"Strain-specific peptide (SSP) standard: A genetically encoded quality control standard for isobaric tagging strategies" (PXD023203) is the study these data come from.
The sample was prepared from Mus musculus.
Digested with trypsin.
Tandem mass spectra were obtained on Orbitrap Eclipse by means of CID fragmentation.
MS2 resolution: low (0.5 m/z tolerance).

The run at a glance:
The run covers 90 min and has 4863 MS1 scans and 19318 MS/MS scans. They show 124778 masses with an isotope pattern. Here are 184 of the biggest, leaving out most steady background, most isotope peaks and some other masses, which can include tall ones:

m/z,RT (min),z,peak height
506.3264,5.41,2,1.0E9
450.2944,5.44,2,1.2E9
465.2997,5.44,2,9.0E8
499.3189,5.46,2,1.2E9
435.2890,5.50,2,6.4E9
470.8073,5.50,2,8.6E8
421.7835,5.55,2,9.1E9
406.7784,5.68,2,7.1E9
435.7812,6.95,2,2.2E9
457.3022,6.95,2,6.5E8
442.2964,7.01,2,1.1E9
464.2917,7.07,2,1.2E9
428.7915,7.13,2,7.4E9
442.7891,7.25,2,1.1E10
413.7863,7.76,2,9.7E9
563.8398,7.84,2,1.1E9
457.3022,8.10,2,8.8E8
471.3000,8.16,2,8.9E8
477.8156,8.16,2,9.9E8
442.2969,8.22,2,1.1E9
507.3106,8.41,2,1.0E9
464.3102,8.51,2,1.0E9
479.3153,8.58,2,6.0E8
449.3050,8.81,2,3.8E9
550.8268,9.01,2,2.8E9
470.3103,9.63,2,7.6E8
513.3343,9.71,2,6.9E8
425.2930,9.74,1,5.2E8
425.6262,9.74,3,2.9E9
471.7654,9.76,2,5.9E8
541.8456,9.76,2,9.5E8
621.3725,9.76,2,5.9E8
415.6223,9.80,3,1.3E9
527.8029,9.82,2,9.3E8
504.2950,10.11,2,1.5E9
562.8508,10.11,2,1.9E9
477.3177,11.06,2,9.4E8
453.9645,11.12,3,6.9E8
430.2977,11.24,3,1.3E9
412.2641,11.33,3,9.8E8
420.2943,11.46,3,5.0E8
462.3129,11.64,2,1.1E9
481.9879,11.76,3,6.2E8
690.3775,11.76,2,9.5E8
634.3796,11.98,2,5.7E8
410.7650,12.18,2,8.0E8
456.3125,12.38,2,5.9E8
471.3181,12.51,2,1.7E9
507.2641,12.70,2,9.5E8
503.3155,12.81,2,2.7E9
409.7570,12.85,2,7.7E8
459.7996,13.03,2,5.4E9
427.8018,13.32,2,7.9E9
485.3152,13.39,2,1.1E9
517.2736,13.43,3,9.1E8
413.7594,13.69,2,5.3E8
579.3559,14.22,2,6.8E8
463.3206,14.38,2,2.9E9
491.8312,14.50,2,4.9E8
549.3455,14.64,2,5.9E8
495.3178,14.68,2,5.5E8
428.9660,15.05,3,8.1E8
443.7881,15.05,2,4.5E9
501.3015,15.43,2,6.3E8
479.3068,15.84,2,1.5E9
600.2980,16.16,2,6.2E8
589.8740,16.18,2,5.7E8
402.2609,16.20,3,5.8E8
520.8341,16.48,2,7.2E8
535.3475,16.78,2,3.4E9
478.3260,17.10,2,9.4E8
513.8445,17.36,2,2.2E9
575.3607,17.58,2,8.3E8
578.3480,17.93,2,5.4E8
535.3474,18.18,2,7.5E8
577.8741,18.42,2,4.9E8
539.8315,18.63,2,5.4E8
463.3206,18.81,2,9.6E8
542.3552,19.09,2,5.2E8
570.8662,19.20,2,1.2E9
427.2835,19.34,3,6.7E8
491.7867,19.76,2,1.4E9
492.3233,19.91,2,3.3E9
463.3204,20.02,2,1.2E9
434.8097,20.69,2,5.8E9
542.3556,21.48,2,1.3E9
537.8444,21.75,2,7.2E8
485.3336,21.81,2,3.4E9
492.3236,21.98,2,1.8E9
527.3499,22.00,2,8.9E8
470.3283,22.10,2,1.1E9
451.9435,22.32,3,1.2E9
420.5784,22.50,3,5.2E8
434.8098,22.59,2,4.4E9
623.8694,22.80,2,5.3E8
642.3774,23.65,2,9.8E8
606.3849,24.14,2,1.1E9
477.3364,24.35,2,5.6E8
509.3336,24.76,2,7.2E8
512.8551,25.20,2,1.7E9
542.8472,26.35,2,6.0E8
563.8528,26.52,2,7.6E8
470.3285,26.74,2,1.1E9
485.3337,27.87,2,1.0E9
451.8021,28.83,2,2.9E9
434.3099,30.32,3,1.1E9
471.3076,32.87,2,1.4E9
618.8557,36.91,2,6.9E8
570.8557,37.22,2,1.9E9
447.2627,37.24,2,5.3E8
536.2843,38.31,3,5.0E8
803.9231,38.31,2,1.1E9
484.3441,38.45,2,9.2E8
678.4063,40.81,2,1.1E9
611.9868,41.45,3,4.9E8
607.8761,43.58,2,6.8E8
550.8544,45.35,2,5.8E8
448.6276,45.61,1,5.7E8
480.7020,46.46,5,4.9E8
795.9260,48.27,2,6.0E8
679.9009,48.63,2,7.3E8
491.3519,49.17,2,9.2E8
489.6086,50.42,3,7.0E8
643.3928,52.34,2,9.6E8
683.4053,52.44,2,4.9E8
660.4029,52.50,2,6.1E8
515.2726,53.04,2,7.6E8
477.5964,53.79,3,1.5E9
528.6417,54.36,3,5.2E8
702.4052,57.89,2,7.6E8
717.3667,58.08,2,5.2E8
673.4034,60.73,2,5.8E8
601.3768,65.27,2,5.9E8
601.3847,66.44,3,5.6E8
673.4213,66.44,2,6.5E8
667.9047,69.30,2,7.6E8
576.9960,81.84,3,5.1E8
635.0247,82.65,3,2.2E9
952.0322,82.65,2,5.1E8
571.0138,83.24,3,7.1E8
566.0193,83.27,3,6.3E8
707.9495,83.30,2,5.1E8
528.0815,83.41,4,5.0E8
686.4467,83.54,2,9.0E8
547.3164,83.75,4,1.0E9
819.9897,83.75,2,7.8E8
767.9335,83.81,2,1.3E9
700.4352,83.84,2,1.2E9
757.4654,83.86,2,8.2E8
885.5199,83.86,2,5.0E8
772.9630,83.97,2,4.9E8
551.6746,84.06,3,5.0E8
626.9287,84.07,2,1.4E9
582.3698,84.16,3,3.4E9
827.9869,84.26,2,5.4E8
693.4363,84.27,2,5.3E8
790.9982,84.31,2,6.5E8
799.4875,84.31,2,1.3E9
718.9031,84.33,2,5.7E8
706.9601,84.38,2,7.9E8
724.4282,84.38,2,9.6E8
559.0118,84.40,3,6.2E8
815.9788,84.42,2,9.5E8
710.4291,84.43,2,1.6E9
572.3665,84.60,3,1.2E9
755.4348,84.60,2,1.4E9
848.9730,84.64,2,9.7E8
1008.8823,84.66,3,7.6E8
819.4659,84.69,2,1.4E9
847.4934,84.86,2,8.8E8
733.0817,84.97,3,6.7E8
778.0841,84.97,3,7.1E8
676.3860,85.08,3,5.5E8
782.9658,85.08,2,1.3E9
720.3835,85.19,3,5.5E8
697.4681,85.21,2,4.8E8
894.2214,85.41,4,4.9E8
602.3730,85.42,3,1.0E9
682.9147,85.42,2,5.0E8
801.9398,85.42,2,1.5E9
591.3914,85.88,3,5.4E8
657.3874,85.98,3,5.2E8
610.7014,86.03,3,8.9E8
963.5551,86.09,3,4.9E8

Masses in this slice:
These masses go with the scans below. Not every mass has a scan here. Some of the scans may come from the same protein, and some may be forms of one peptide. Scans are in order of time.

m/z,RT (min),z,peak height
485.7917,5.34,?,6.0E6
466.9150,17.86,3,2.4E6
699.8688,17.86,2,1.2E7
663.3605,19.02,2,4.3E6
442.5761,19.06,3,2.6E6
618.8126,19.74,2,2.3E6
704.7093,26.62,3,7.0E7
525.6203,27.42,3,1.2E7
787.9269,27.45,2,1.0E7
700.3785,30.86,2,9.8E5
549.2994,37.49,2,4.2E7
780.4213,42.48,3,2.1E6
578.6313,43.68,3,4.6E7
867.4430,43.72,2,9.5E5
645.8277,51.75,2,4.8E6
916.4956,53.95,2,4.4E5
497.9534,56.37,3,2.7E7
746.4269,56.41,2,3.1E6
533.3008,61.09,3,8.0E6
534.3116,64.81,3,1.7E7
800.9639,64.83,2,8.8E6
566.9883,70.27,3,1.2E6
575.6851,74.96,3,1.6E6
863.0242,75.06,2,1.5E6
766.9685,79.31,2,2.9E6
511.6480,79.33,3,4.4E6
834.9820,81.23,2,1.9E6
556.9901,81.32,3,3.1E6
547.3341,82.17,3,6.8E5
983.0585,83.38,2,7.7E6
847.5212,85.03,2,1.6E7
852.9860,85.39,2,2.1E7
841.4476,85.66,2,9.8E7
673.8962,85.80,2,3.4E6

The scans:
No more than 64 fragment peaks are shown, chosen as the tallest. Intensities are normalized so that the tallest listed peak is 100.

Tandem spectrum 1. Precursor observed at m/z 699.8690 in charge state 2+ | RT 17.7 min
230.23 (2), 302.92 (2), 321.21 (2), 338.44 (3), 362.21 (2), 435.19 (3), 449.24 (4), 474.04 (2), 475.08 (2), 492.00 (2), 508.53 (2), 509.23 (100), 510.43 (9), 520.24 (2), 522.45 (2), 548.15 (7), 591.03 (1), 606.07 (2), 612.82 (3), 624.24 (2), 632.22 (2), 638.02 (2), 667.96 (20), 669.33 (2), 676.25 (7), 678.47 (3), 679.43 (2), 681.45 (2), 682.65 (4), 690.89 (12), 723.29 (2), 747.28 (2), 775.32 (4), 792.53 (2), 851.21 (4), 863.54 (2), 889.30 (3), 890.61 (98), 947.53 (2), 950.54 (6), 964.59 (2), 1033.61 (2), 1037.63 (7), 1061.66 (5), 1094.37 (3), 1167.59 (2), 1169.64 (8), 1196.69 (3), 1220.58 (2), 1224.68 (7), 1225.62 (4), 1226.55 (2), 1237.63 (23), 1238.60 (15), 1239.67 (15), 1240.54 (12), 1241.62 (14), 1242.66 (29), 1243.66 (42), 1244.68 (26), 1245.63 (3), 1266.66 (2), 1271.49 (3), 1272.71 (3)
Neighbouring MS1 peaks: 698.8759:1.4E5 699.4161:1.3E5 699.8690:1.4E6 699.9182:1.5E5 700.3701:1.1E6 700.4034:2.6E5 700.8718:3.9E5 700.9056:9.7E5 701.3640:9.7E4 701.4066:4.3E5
Interpretation: (tmtpro)-GSVQVDGNYR
Reliability: secure
Protein: Cytochrome P450 4A10 (Cyp4a10, O88833)
Ions assigned:
ion	m/z
b1	362.21
y3-NH3	435.19
b2	449.24
y4	509.23
y4 isotope	510.43
b3	548.15
y5	624.24
b4	676.25
precursor-H2O++	690.89
y6	723.29
b5	775.32
b6	890.61
b7	947.53
y8	950.54
a8	1033.61
y9	1037.63
b8	1061.66
a9	1196.69
b9	1224.68
b9 isotope	1225.62

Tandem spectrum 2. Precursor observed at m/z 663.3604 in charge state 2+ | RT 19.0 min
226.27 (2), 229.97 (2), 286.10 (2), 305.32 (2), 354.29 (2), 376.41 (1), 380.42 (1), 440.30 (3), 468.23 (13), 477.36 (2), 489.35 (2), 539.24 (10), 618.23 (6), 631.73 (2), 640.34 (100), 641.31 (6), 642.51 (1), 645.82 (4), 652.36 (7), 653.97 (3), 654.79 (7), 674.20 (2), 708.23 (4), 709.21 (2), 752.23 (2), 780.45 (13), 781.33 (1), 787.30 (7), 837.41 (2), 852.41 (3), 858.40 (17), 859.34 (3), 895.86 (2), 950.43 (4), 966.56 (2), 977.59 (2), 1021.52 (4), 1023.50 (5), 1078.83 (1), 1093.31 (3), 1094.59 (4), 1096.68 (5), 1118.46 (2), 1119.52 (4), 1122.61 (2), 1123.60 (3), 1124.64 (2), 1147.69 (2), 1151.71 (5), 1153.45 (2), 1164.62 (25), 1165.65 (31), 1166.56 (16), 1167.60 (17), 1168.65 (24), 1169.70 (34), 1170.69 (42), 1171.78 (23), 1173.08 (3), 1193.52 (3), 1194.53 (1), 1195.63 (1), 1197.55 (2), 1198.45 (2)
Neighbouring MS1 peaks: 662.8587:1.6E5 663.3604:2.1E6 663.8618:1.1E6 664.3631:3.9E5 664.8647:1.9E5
Interpretation: (tmtpro)-AIEAYNQGR
Reliability: probable
Protein: Neutrophilic granule protein (Ngp, O08692)
Ions assigned:
ion	m/z
b3	618.23
y6	708.23
y6 isotope	709.21
y7	837.41
b5	852.41
y8	950.43
b7	1094.59
a8	1123.60
b8	1151.71

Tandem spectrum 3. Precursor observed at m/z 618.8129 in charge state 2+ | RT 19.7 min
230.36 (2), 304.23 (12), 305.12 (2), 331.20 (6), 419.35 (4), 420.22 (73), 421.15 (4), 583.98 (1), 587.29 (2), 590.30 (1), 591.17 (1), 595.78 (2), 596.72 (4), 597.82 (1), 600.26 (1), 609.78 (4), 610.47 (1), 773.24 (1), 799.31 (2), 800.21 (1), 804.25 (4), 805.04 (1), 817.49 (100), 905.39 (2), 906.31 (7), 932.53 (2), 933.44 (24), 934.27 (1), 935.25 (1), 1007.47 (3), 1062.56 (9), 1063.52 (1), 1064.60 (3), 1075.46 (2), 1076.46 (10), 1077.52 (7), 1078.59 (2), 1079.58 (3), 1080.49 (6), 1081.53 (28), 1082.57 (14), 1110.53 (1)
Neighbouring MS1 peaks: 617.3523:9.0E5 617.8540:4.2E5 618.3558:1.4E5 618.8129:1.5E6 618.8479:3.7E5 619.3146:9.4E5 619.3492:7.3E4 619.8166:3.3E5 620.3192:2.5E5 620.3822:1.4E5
Interpretation: (tmtpro)-DPTWEER
Reliability: probable
Protein: All-trans-retinol 13,14-reductase (Retsat, Q64FW2)
Ions assigned:
ion	m/z
y2	304.23
b1	420.22
b1 isotope	421.15
precursor-H2O++	609.78
y6-H2O	799.31
y6-H2O isotope	800.21
y6	817.49
b5	933.44
b5 isotope	934.27
b6	1062.56
b6 isotope	1063.52

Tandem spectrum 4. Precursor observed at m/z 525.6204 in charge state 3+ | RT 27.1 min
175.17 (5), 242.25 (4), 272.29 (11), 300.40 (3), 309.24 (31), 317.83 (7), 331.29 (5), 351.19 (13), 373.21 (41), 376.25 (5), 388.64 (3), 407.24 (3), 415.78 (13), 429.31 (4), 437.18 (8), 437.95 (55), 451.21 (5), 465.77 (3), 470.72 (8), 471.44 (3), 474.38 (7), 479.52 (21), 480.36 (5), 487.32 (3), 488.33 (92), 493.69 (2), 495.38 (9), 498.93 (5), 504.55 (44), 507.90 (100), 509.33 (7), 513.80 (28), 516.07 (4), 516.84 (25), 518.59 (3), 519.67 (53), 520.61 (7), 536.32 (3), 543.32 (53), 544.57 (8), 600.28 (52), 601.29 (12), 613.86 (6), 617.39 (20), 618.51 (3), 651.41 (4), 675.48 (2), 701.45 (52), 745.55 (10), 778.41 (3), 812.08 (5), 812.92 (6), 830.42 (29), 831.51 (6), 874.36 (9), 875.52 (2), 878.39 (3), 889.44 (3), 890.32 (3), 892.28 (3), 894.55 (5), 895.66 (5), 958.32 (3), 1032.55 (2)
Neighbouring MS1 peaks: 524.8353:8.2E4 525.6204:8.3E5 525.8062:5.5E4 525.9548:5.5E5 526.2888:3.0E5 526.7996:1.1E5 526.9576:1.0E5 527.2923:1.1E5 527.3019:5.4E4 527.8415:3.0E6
Interpretation: (tmtpro)-AQLQETGPDGVR
Reliability: secure
Protein: Sterol 26-hydroxylase, mitochondrial (Cyp27a1, Q9DBG1)
Ions assigned:
ion	m/z
y1	175.17
y5++	272.29
b3++	309.24
y3	331.29
y7++	351.19
b4++	373.21
b1	376.25
y8++	415.78
b5++	437.95
y9-H2O++	470.72
b6-H2O++ or y9++	479.52
b2-NH3	487.32
b6++	488.33
b2	504.55
b7-H2O++	507.90
b7++	516.84
precursor-H2O+++	519.67
y10++	536.32
y5	543.32
y6 or y11++	600.28
b3	617.39
b3 isotope	618.51
b10++	651.41
y7	701.45
b4	745.55
y8	830.42
y8 isotope	831.51
b5	874.36
b5 isotope	875.52
b7	1032.55

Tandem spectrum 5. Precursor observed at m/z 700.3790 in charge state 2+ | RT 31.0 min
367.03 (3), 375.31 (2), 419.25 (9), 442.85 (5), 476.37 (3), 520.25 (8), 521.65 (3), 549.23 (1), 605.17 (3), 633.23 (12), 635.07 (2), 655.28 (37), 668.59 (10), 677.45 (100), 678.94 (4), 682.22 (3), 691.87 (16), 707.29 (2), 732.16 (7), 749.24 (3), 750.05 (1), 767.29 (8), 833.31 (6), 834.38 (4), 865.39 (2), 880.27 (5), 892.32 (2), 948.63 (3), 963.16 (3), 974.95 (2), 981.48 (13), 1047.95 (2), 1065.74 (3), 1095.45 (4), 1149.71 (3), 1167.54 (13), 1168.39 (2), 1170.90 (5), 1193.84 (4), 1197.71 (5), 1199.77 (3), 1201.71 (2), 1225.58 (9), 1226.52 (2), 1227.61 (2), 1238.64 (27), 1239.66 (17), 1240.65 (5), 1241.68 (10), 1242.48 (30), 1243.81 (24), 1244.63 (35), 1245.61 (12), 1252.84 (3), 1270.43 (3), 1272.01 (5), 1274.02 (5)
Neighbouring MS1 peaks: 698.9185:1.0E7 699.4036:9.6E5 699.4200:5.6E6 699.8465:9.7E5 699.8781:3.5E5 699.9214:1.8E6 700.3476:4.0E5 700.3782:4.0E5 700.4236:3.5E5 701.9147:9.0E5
Interpretation: (tmtpro)-NTIVTS(fo)YNR
Reliability: probable
Protein: Aconitate hydratase, mitochondrial (Aco2, Q99KI0)
Ions assigned:
ion	m/z
b1	419.25
b2	520.25
y4-H2O	549.23
b3	633.23
y6-H2O	749.24
y6-H2O isotope	750.05
y6	767.29
b5	833.31
b5 isotope	834.38
y7	880.27
b6	948.63
y8	981.48
b8	1225.58
b8 isotope	1226.52

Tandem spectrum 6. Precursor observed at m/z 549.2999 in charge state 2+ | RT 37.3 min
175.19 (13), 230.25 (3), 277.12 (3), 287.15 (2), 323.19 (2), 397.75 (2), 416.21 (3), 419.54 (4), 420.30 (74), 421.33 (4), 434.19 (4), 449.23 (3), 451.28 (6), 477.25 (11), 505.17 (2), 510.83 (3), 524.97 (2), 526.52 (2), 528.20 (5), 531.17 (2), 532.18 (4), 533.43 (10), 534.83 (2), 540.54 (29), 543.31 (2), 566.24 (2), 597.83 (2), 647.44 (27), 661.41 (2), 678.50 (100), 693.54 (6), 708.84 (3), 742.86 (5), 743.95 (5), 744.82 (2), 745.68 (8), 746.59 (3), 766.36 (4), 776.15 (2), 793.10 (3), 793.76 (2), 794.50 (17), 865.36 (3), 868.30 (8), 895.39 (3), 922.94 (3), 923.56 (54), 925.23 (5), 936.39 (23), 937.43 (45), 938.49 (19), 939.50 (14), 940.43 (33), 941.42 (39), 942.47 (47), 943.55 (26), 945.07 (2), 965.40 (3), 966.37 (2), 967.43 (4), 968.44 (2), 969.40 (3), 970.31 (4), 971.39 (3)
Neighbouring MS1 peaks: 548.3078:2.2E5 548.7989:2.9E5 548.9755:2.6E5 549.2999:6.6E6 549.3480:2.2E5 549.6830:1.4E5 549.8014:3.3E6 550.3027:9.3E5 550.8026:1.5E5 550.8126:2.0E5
Interpretation: no peptide assigned

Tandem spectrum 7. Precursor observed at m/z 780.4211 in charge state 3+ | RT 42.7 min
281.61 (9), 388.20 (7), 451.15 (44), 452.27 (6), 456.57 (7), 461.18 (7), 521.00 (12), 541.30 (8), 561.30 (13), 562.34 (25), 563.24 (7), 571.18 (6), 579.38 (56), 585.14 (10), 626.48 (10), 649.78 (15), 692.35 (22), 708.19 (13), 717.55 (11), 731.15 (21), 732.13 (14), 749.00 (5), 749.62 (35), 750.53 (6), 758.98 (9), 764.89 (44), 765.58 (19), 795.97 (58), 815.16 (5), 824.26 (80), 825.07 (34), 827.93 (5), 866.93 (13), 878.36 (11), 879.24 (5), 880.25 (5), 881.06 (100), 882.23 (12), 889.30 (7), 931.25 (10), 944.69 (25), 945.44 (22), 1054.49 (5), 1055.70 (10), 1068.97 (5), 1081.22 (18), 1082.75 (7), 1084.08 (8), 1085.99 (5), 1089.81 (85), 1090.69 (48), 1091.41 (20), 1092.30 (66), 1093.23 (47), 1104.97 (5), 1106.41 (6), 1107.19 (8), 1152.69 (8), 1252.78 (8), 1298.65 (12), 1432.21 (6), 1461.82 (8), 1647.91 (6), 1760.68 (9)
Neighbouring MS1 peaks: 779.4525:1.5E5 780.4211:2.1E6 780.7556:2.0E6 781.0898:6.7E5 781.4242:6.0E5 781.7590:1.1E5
Interpretation: (tmtpro)-RPQPEEGAT(fo)YEGIQK(tmtpro)
Reliability: favoured
Protein: Cytosolic 10-formyltetrahydrofolate dehydrogenase (Aldh1l1, Q8R0Y6), if the peptide is right
Ions assigned:
ion	m/z
y1	451.15
y1 isotope	452.27
b1	461.18
y2-H2O	561.30
y2-NH3	562.34
y2-NH3 isotope	563.24
y2	579.38
b8++	585.14
y9++ or b9++	649.78
y3	692.35
b10++	731.15
y4	749.62
y4 isotope	750.53
b11++	795.97
b12++	824.26
y5	878.36
y5 isotope	879.24
b13++	881.06
y14-H2O++ or y14-NH3++	931.25
b14++	944.69
y9 or b9	1298.65
b10	1461.82
b12	1647.91
b13	1760.68

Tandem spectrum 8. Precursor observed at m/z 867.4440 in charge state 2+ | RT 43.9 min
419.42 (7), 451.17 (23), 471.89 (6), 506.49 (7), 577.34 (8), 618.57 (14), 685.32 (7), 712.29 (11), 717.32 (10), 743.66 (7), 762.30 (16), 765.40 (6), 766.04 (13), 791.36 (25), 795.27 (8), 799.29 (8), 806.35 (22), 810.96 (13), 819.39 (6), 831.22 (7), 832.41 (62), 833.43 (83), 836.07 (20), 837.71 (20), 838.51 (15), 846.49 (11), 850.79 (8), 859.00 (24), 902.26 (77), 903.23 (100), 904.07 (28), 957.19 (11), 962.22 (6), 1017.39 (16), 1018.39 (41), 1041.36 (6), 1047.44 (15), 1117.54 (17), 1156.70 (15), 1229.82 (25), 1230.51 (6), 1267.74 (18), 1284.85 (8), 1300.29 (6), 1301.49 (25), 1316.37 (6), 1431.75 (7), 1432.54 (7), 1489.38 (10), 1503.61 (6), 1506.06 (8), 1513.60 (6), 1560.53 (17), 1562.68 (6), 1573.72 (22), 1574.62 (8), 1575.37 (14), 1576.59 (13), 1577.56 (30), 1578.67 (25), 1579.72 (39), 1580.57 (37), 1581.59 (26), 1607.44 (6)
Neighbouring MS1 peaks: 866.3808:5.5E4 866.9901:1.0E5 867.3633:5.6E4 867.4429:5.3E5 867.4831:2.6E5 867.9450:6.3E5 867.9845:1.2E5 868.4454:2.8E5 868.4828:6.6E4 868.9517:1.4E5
Interpretation: (tmtpro)-EALVDHGEEFAGR
Reliability: secure
Protein: Cytochrome P450 2C50 (Cyp2c50, Q91X77) (or a close relative)
Ions assigned:
ion	m/z
b3	618.57
b4	717.32
y7	765.40
b5	832.41
y8	902.26
y9	1017.39
b10	1431.75

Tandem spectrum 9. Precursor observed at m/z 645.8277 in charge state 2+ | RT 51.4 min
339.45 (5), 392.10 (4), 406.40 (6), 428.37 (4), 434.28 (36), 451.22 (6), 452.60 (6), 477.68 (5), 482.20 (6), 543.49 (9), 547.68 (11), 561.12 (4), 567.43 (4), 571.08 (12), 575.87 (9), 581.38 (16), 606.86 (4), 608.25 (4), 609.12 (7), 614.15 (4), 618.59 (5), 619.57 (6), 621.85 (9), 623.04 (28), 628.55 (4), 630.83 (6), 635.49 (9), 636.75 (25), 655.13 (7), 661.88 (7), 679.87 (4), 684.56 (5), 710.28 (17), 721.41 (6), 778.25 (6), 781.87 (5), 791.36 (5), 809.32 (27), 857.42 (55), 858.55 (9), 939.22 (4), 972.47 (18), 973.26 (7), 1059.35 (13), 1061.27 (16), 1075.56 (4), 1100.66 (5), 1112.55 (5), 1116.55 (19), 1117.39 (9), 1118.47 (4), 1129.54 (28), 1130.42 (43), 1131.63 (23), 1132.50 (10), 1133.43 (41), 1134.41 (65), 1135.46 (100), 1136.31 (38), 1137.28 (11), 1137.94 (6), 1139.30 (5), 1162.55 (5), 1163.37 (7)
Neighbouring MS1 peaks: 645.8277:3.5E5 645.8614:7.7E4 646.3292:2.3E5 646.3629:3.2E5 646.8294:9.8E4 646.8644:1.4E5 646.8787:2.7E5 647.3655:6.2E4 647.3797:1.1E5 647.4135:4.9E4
Interpretation: (tmtpro)-EFPMYSGR
Reliability: secure
Protein: All-trans-retinol 13,14-reductase (Retsat, Q64FW2)
Ions assigned:
ion	m/z
a1	406.40
b1	434.28
y4	482.20
b2	581.38
precursor-H2O++	636.75
y6	710.28
b4-H2O	791.36
b4	809.32
y7	857.42
y7 isotope	858.55
b5	972.47
b7	1116.55
b7 isotope	1117.39

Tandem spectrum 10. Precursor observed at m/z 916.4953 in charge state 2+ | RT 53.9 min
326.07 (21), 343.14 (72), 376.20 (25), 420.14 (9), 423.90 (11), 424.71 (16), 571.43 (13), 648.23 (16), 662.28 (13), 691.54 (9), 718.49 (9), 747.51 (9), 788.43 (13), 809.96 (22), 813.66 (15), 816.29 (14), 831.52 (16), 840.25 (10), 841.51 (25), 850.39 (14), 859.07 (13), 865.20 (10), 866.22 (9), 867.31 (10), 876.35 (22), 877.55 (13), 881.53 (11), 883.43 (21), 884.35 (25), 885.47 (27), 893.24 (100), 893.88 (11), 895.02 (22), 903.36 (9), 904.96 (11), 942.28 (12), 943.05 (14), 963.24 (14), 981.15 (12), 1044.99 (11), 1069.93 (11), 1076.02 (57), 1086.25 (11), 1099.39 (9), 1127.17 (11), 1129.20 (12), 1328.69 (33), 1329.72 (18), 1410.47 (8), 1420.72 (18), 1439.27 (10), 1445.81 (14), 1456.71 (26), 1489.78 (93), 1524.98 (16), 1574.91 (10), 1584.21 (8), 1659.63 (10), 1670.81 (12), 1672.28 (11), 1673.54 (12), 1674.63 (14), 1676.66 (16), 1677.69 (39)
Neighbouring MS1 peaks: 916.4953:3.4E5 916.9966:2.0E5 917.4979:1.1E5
Interpretation: (tmtpro)-AQGSVALSVT(fo)QDPAR
Reliability: outside chance
Other possibilities: (tmtpro)-AQGSVALS(fo)VTQDPAR - outside chance
Protein: 3-hydroxyanthranilate 3,4-dioxygenase (Haao, Q78JT3), if the peptide is right
Ions assigned for the first candidate:
ion	m/z
y3	343.14
b1	376.20
b4	648.23
b5	747.51
y8-H2O	883.43
y8-NH3	884.35
y13	1328.69
y13 isotope	1329.72
y14	1456.71
b12	1489.78

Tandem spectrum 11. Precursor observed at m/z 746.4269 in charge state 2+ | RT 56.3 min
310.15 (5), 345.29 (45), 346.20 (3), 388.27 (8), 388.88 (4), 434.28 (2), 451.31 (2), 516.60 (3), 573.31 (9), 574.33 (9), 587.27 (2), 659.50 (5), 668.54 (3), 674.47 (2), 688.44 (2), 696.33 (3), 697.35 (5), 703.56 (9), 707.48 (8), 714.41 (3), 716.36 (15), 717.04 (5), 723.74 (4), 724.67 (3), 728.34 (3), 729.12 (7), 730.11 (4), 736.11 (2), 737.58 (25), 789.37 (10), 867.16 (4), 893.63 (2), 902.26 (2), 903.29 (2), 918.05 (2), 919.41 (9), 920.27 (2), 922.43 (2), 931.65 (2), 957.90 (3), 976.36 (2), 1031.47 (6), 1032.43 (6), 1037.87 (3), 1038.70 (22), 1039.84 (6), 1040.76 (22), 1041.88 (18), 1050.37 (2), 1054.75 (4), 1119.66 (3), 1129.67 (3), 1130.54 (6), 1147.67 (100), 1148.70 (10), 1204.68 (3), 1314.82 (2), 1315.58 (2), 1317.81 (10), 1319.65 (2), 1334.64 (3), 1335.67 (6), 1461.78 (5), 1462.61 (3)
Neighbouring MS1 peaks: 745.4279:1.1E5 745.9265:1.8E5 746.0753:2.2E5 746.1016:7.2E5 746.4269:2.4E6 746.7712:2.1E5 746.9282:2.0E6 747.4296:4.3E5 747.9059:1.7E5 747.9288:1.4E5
Interpretation: (tmtpro)-RLESELDGLR
Reliability: secure
Protein: 3-hydroxyanthranilate 3,4-dioxygenase (Haao, Q78JT3)
Ions assigned:
ion	m/z
y3	345.29
y5	573.31
b2	574.33
b3	703.56
precursor-H2O++	737.58
y7	789.37
b5	919.41
b5 isotope	920.27
y9	1031.47
b6	1032.43
a7	1119.66
b7-H2O	1129.67
b7-NH3	1130.54
b7	1147.67
b7 isotope	1148.70
b8	1204.68
b9	1317.81

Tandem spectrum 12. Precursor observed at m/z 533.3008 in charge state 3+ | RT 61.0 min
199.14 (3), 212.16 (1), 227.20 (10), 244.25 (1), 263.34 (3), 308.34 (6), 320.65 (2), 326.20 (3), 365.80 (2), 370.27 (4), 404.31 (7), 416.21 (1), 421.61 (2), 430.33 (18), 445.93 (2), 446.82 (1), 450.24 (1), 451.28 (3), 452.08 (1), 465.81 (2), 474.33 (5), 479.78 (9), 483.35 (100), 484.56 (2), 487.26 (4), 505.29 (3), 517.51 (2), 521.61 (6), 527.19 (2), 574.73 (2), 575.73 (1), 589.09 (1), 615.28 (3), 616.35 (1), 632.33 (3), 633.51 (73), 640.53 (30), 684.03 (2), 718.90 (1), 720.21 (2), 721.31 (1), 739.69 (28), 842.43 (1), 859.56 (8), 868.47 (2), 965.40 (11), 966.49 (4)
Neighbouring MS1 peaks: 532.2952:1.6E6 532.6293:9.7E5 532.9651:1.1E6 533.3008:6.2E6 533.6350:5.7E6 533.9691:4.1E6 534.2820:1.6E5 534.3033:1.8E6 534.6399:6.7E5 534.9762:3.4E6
Interpretation: (tmtpro)-VTQPEVDT(-h2o)PLGR
Reliability: favoured
Other possibilities: (tmtpro)-VTQPEVD(-h2o)TPLGR - outside chance
Protein: Carboxylesterase 3A (Ces3a, Q63880)
Ions assigned for the first candidate:
ion	m/z
y5++	263.34
y6++	320.65
y7++	370.27
b1	404.31
b5++	430.33
y9-H2O++	474.33
b6++	479.78
y9++	483.35
b2	505.29
b3	633.51
y6	640.53
b10++	684.03
y7	739.69
b5	859.56
y8	868.47
y9	965.40
y9 isotope	966.49

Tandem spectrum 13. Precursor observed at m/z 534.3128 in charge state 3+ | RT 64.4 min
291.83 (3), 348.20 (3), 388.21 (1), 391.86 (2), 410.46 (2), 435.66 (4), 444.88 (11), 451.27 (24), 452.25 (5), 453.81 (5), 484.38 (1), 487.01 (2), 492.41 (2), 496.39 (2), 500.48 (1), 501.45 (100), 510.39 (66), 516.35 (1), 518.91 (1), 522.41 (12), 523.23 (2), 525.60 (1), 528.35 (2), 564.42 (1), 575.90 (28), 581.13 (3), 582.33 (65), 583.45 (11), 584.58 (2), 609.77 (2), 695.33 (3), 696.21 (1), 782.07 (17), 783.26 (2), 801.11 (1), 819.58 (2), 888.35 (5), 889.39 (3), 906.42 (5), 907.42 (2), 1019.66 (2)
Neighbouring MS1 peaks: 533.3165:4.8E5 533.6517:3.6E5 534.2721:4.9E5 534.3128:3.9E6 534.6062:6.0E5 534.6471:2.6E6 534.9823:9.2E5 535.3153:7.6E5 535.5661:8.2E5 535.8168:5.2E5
Interpretation: (tmtpro)-ALENSSIMK(tmtpro)
Reliability: secure
Protein: Proline dehydrogenase 1, mitochondrial (Prodh, Q9WU79)
Ions assigned:
ion	m/z
y2++	291.83
y4++	391.86
b6-H2O++	444.88
y1	451.27
y1 isotope	452.25
b6++	453.81
b7-H2O++	501.45
b7++	510.39
b8++	575.90
y2	582.33
y2 isotope	583.45
y3	695.33
y3 isotope	696.21
b5	819.58
b6-H2O	888.35
b6	906.42
b6 isotope	907.42

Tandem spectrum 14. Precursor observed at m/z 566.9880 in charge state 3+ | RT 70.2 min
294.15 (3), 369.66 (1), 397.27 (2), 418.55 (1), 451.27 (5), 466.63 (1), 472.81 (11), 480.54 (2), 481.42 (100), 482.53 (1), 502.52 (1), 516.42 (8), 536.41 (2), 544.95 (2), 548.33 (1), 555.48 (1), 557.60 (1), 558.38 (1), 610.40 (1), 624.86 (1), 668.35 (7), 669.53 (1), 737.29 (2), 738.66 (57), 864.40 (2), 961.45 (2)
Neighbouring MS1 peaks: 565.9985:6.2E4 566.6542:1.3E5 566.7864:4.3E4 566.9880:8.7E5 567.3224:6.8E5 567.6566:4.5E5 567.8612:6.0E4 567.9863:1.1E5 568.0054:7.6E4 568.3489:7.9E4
Interpretation: (tmtpro)-ASFQPPVCNK(tmtpro)
Reliability: secure
Protein: 3-hydroxyanthranilate 3,4-dioxygenase (Haao, Q78JT3)
Ions assigned:
ion	m/z
y1	451.27
y6-NH3++	472.81
y6++	481.42
b7++	516.42
y7-H2O++	536.41
y3	668.35
y3 isotope	669.53
b4	738.66

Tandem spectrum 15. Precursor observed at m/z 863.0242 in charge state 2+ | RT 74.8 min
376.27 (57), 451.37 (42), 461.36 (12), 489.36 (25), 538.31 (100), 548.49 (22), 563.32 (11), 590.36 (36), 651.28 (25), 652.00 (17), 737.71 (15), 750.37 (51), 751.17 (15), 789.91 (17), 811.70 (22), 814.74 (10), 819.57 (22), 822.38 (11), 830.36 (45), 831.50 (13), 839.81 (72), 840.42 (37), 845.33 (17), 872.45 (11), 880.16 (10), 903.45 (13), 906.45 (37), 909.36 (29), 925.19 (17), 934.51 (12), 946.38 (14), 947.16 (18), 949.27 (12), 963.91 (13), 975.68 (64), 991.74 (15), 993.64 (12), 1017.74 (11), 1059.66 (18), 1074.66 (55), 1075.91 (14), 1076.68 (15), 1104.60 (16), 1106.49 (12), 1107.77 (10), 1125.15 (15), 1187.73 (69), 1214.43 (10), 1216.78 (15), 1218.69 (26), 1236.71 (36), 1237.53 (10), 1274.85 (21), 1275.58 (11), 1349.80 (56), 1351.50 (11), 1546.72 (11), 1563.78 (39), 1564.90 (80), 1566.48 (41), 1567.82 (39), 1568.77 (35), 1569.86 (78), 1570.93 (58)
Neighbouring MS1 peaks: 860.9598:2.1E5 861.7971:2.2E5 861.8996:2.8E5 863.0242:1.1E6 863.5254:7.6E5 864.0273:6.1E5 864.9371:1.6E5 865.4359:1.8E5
Interpretation: (tmtpro)-AIS(fo)QSGVVISK(tmtpro)
Reliability: probable
Protein: Carboxylesterase 3A (Ces3a, Q63880)
Ions assigned:
ion	m/z
b1	376.27
y1	451.37
a2	461.36
b2	489.36
y2	538.31
y4	750.37
y4 isotope	751.17
b5	819.57
y6	906.45
b7	975.68
y7	993.64
b8	1074.66
b9	1187.73
y9-H2O	1218.69
y9	1236.71
y9 isotope	1237.53
b10	1274.85
y10	1349.80

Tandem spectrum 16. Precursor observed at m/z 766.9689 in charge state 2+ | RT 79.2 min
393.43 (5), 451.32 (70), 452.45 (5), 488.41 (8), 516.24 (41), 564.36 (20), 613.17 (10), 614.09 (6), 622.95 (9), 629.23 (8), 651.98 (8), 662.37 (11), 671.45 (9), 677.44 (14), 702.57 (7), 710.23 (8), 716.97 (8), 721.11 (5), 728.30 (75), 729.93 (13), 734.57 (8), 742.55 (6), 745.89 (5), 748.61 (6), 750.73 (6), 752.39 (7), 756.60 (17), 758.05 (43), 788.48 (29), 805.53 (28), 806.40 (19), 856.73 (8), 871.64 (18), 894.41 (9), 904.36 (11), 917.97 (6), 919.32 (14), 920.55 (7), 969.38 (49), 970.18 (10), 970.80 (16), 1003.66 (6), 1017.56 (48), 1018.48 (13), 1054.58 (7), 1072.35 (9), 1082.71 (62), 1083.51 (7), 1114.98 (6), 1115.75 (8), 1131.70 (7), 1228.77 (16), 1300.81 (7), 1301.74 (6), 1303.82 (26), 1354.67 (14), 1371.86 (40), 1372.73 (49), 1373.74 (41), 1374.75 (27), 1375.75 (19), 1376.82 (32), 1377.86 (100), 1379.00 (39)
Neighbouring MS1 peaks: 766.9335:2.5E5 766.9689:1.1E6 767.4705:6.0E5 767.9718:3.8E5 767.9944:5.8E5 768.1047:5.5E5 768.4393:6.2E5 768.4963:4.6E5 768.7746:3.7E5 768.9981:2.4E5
Interpretation: (tmtpro)-PNPDQLLK(tmtpro)
Reliability: secure
Protein: 3-hydroxyanthranilate 3,4-dioxygenase (Haao, Q78JT3)
Ions assigned:
ion	m/z
y1	451.32
y1 isotope	452.45
a2	488.41
b2	516.24
y2	564.36
y3	677.44
b4-H2O	710.23
b4	728.30
precursor-H2O++	758.05
y4-NH3	788.48
y4	805.53
b6	969.38
b6 isotope	970.18
y6	1017.56
y6 isotope	1018.48
a7	1054.58
b7	1082.71
y7	1131.70

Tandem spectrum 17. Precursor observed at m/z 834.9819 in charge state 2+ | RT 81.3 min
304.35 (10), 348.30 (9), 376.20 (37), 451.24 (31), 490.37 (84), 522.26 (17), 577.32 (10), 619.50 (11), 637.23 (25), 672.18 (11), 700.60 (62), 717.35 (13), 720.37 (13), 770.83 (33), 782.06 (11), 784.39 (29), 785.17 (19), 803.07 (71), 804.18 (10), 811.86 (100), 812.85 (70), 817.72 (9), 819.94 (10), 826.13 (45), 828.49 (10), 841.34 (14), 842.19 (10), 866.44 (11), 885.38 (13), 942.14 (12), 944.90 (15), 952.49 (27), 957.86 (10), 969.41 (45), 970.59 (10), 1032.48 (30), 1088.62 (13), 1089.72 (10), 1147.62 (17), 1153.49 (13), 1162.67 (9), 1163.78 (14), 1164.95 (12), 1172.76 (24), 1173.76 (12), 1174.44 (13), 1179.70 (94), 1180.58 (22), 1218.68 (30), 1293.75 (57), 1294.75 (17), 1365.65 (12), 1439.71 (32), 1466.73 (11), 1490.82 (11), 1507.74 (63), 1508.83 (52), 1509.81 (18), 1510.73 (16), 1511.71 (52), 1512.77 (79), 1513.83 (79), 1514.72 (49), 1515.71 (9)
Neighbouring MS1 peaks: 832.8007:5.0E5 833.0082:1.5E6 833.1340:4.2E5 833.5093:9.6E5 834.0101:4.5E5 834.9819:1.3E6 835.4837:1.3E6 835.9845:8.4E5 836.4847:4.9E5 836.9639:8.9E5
Interpretation: (tmtpro)-ANPIQGFS(fo)AK(tmtpro)
Reliability: probable
Protein: Cytochrome c oxidase subunit 4 isoform 1, mitochondrial (Cox4i1, P19783)
Ions assigned:
ion	m/z
a1	348.30
b1	376.20
y1	451.24
b2	490.37
y2	522.26
y3	637.23
b4	700.60
y4	784.39
precursor-H2O++	826.13
b5	828.49
y5	841.34
y5 isotope	842.19
b6	885.38
y6-NH3	952.49
y6	969.41
y6 isotope	970.59
b7	1032.48
b8	1147.62
y8-NH3	1162.67
y8	1179.70
y8 isotope	1180.58
b9	1218.68
y9	1293.75
y9 isotope	1294.75

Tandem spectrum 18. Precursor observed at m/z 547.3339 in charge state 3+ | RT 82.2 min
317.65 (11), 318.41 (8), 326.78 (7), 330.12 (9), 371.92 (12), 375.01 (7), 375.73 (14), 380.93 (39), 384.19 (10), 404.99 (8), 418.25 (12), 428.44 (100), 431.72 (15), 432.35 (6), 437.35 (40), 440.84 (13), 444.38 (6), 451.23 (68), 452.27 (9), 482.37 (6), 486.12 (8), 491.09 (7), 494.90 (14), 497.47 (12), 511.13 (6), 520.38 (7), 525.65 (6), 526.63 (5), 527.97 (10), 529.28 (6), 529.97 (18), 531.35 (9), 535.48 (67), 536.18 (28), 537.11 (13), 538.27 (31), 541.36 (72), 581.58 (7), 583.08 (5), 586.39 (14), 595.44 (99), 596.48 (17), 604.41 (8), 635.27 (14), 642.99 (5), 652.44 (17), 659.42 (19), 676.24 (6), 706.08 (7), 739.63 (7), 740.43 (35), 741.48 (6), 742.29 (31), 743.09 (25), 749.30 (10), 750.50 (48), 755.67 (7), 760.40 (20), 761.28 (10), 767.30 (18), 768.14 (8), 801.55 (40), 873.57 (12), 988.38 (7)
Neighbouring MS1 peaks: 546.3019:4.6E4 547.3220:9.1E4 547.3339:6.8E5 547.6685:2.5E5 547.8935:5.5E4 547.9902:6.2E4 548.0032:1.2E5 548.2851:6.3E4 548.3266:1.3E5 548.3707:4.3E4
Interpretation: (tmtpro)-ILGATIDNSK(tmtpro)
Reliability: secure
Protein: Keratin, type I cytoskeletal 19 (Krt19, P19001) (or a close relative)
Ions assigned:
ion	m/z
y3++	326.78
b5++	380.93
y4++	384.19
b1	418.25
b6-H2O++	428.44
y5-H2O++	431.72
b6++	437.35
y5++	440.84
y1	451.23
y1 isotope	452.27
b7++	494.90
b2	531.35
y2	538.27
precursor-H2O+++	541.36
b9-H2O++	586.39
b9++	595.44
y3-NH3	635.27
y3	652.44
b4	659.42
y4-H2O	749.30
b5	760.40
b5 isotope	761.28
y4	767.30
y4 isotope	768.14
b6	873.57
b7	988.38

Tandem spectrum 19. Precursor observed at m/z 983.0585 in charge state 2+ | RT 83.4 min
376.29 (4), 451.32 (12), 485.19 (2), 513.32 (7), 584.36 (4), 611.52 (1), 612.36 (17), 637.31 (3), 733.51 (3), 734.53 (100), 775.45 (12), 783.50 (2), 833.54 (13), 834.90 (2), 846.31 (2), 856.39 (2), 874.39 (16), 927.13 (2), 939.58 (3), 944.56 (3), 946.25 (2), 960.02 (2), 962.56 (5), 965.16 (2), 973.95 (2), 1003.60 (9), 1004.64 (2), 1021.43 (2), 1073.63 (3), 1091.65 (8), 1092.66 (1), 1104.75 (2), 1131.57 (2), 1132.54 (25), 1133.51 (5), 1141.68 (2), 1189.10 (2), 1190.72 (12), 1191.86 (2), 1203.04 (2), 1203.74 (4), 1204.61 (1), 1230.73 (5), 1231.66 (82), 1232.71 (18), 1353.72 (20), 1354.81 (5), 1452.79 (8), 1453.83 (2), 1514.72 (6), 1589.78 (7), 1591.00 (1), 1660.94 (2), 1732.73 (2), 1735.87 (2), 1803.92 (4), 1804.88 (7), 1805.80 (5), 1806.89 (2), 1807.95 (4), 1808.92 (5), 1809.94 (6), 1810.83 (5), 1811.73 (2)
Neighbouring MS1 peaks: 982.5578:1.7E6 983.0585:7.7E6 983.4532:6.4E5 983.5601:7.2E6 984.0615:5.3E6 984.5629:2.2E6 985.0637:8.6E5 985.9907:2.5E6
Interpretation: (tmtpro)-AHVYVEEVPWK(tmtpro)
Reliability: secure
Protein: Uricase (Uox, P25688)
Ions assigned:
ion	m/z
b1	376.29
y1	451.32
b2	513.32
a3	584.36
b3	612.36
y2	637.31
y3	734.53
b4	775.45
y4	833.54
b5-H2O	856.39
b5	874.39
y5-H2O	944.56
y5	962.56
precursor-H2O++	973.95
b6	1003.60
b6 isotope	1004.64
y6-H2O	1073.63
y6	1091.65
y6 isotope	1092.66
b7	1132.54
b7 isotope	1133.51
y7	1190.72
y7 isotope	1191.86
a8	1203.74
b8	1231.66
b8 isotope	1232.71
y8	1353.72
y8 isotope	1354.81
y9	1452.79
y9 isotope	1453.83
b10	1514.72
y10	1589.78

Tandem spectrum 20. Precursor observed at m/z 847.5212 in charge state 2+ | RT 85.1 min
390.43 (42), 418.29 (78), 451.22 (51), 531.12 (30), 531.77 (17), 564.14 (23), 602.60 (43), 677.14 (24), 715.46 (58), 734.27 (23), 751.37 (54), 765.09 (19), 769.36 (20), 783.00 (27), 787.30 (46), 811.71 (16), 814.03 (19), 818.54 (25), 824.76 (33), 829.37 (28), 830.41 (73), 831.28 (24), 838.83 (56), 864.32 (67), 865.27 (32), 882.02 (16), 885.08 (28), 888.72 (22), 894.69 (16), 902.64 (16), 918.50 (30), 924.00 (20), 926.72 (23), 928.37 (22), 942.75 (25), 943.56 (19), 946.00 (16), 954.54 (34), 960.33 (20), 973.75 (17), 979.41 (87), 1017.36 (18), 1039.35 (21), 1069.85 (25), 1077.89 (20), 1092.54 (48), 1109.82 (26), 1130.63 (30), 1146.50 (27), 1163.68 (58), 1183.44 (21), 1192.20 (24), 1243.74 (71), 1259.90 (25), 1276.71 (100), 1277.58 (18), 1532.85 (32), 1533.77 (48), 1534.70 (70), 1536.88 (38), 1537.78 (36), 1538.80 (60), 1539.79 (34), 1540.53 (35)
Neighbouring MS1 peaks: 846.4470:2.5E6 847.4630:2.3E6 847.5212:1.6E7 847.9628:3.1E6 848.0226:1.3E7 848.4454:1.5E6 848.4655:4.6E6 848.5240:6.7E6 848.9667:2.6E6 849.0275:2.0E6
Interpretation: (tmtpro)-IIAIDINGEK(tmtpro)
Reliability: secure
Protein: All-trans-retinol dehydrogenase [NAD(+)] ADH4 (Adh4, Q9QYY9)
Ions assigned:
ion	m/z
a1	390.43
b1	418.29
y1	451.22
b2	531.12
b3	602.60
b4	715.46
y4-NH3	734.27
y4	751.37
b5	830.41
b5 isotope	831.28
precursor-H2O++	838.83
y5	864.32
y5 isotope	865.27
y6	979.41
y7	1092.54
y8-NH3	1146.50
y8	1163.68
b9	1243.74
y9	1276.71
y9 isotope	1277.58

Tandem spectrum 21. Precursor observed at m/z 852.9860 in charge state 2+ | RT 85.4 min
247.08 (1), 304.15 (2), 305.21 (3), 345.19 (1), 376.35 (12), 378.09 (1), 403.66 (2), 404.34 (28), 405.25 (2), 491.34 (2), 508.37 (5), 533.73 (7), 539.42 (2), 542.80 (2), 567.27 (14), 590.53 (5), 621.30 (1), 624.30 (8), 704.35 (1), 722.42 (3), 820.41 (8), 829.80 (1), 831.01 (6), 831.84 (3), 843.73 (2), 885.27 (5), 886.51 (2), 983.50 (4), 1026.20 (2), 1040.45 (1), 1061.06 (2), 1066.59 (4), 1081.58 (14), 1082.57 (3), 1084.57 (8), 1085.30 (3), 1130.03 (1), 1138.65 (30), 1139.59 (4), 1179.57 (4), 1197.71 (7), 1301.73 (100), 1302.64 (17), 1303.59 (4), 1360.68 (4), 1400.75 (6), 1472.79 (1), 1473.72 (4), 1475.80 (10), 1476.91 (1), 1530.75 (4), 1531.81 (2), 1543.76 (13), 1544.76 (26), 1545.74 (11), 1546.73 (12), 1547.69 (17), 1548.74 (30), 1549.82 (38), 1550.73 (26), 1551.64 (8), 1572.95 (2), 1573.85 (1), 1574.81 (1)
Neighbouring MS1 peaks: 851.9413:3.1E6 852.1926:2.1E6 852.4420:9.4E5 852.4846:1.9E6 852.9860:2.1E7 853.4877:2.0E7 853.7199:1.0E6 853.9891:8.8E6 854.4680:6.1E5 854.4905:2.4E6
Interpretation: (tmtpro)-VYGPVYTLYLGR
Reliability: secure
Protein: Cytochrome P450 2C50 (Cyp2c50, Q91X77) (or a close relative)
Ions assigned:
ion	m/z
y3	345.19
a1	376.35
b1	404.34
b1 isotope	405.25
y4	508.37
b2	567.27
y5	621.30
b3	624.30
y6	722.42
b5	820.41
b6	983.50
b7-H2O	1066.59
y9	1081.58
y9 isotope	1082.57
b7	1084.57
y10	1138.65
y10 isotope	1139.59
b8-H2O	1179.57
b8	1197.71
y11	1301.73
y11 isotope	1302.64
b9	1360.68
b10	1473.72
b11	1530.75
b11 isotope	1531.81

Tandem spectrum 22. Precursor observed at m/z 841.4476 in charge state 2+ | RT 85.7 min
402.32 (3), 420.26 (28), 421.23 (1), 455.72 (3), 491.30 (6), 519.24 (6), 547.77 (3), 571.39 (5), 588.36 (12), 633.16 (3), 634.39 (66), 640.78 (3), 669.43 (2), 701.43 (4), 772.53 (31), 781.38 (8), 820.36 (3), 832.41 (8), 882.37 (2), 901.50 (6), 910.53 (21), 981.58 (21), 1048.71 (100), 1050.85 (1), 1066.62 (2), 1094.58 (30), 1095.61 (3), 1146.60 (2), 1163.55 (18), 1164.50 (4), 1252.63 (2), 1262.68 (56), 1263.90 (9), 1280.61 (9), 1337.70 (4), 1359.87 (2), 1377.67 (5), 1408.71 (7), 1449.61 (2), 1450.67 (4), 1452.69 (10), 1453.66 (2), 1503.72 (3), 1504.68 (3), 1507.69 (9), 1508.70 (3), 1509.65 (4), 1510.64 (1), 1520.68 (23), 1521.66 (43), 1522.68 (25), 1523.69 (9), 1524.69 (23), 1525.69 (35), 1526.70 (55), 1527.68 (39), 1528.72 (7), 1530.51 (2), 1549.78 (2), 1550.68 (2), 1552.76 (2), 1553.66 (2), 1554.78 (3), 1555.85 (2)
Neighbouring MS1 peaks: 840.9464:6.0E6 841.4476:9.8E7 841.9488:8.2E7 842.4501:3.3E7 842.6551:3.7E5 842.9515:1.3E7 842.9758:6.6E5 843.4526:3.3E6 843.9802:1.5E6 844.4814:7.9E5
Interpretation: (tmtpro)-DVDFEAIWGAVR
Reliability: secure
Protein: Uricase (Uox, P25688)
Ions assigned:
ion	m/z
y4	402.32
b1	420.26
b1 isotope	421.23
a2	491.30
b2	519.24
y5-NH3	571.39
y5	588.36
b3	634.39
y6	701.43
y7	772.53
b4	781.38
precursor-H2O++	832.41
a5	882.37
y8	901.50
b5	910.53
b6	981.58
y9	1048.71
b7	1094.58
b7 isotope	1095.61
y10	1163.55
y10 isotope	1164.50
y11	1262.68
b8	1280.61
b9	1337.70
b10	1408.71
b11	1507.69
b11 isotope	1508.70

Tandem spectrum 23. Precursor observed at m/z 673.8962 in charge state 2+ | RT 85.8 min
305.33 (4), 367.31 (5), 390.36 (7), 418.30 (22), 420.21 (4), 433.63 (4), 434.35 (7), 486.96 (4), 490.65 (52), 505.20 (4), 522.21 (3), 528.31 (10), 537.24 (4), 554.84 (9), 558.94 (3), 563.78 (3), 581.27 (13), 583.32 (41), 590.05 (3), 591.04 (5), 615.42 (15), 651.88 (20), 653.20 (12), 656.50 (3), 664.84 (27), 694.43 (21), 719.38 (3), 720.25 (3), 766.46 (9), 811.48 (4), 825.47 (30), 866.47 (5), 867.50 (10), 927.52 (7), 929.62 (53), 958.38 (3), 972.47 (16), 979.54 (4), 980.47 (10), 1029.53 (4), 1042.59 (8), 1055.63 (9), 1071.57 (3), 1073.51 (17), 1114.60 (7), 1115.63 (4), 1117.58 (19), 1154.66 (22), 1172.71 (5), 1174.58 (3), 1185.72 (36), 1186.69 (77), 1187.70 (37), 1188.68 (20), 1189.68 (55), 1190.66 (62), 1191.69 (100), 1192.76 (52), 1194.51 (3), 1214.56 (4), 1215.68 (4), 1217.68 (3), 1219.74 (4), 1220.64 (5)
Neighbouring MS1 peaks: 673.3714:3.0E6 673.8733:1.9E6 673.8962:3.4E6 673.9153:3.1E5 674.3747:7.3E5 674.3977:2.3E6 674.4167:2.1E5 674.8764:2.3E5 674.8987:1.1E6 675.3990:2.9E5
Interpretation: (tmtpro)-LYLMFTVR
Reliability: secure
Protein: Peroxisomal coenzyme A diphosphatase NUDT7 (Nudt7, Q99P30)
Ions assigned:
ion	m/z
a1	390.36
b1	418.30
y4-NH3	505.20
y4	522.21
b2	581.27
y5	653.20
precursor-H2O++	664.84
b3	694.43
y6	766.46
b4	825.47
y7	929.62
b5	972.47
b6-H2O	1055.63
b6	1073.51
b7-H2O	1154.66
b7	1172.71

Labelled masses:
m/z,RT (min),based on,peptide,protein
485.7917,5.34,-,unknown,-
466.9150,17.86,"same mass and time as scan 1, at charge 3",(tmtpro)-GSVQVDGNYR,Cyp4a10
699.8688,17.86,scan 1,(tmtpro)-GSVQVDGNYR,Cyp4a10
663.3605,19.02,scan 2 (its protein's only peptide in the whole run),(tmtpro)-AIEAYNQGR,Ngp (rests on one peptide)
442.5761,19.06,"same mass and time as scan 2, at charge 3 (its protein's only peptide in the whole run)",(tmtpro)-AIEAYNQGR,Ngp (rests on one peptide)
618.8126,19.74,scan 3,(tmtpro)-DPTWEER,Retsat
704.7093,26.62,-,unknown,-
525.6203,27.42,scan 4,(tmtpro)-AQLQETGPDGVR,Cyp27a1
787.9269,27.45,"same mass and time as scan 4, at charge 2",(tmtpro)-AQLQETGPDGVR,Cyp27a1
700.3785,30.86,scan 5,(tmtpro)-NTIVTS(fo)YNR,Aco2
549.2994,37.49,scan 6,unknown,-
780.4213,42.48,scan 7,(tmtpro)-RPQPEEGAT(fo)YEGIQK(tmtpro) (uncertain),"Aldh1l1, if the peptide is right"
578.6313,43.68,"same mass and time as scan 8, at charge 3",(tmtpro)-EALVDHGEEFAGR,Cyp2c50 (or a close relative)
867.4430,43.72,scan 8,(tmtpro)-EALVDHGEEFAGR,Cyp2c50 (or a close relative)
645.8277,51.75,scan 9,(tmtpro)-EFPMYSGR,Retsat
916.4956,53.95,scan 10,(tmtpro)-AQGSVALSVT(fo)QDPAR (only a guess),"Haao, if the peptide is right"
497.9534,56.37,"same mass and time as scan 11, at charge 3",(tmtpro)-RLESELDGLR,Haao
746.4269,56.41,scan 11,(tmtpro)-RLESELDGLR,Haao
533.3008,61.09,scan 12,(tmtpro)-VTQPEVDT(-h2o)PLGR (site uncertain),Ces3a
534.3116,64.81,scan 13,(tmtpro)-ALENSSIMK(tmtpro),Prodh
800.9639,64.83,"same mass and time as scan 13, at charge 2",(tmtpro)-ALENSSIMK(tmtpro),Prodh
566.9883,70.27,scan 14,(tmtpro)-ASFQPPVCNK(tmtpro),Haao
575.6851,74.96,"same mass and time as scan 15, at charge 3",(tmtpro)-AIS(fo)QSGVVISK(tmtpro),Ces3a
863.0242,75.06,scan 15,(tmtpro)-AIS(fo)QSGVVISK(tmtpro),Ces3a
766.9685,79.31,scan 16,(tmtpro)-PNPDQLLK(tmtpro),Haao
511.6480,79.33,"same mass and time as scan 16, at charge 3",(tmtpro)-PNPDQLLK(tmtpro),Haao
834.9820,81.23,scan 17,(tmtpro)-ANPIQGFS(fo)AK(tmtpro),Cox4i1
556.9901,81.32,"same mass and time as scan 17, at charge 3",(tmtpro)-ANPIQGFS(fo)AK(tmtpro),Cox4i1
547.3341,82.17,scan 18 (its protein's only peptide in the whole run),(tmtpro)-ILGATIDNSK(tmtpro),Krt19 (or a close relative) (rests on one peptide)
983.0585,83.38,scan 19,(tmtpro)-AHVYVEEVPWK(tmtpro),Uox
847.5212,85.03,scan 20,(tmtpro)-IIAIDINGEK(tmtpro),Adh4
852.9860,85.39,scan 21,(tmtpro)-VYGPVYTLYLGR,Cyp2c50 (or a close relative)
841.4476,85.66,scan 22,(tmtpro)-DVDFEAIWGAVR,Uox
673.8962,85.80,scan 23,(tmtpro)-LYLMFTVR,Nudt7

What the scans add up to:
- Scans 3 and 9: 2 peptides of All-trans-retinol 13,14-reductase (Retsat, Q64FW2). These scans cover residues 165-172 and 446-452 of its 609 residues.
- Scans 8 and 21: 2 peptides of Cytochrome P450 2C50 (Cyp2c50, Q91X77). These scans cover residues 60-71 and 85-97 of its 490 residues. Each could also come from a close relative.
- Scans 11, 14 and 16: 3 peptides of 3-hydroxyanthranilate 3,4-dioxygenase (Haao, Q78JT3). These scans cover residues 16-25, 108-117 and 159-166 of its 286 residues. Scan 10 may belong here too.
- Scans 12 and 15: 2 peptides of Carboxylesterase 3A (Ces3a, Q63880). These scans cover residues 34-45 and 254-264 of its 571 residues.
- Scans 19 and 22: 2 peptides of Uricase (Uox, P25688). These scans cover residues 108-118 and 203-214 of its 303 residues.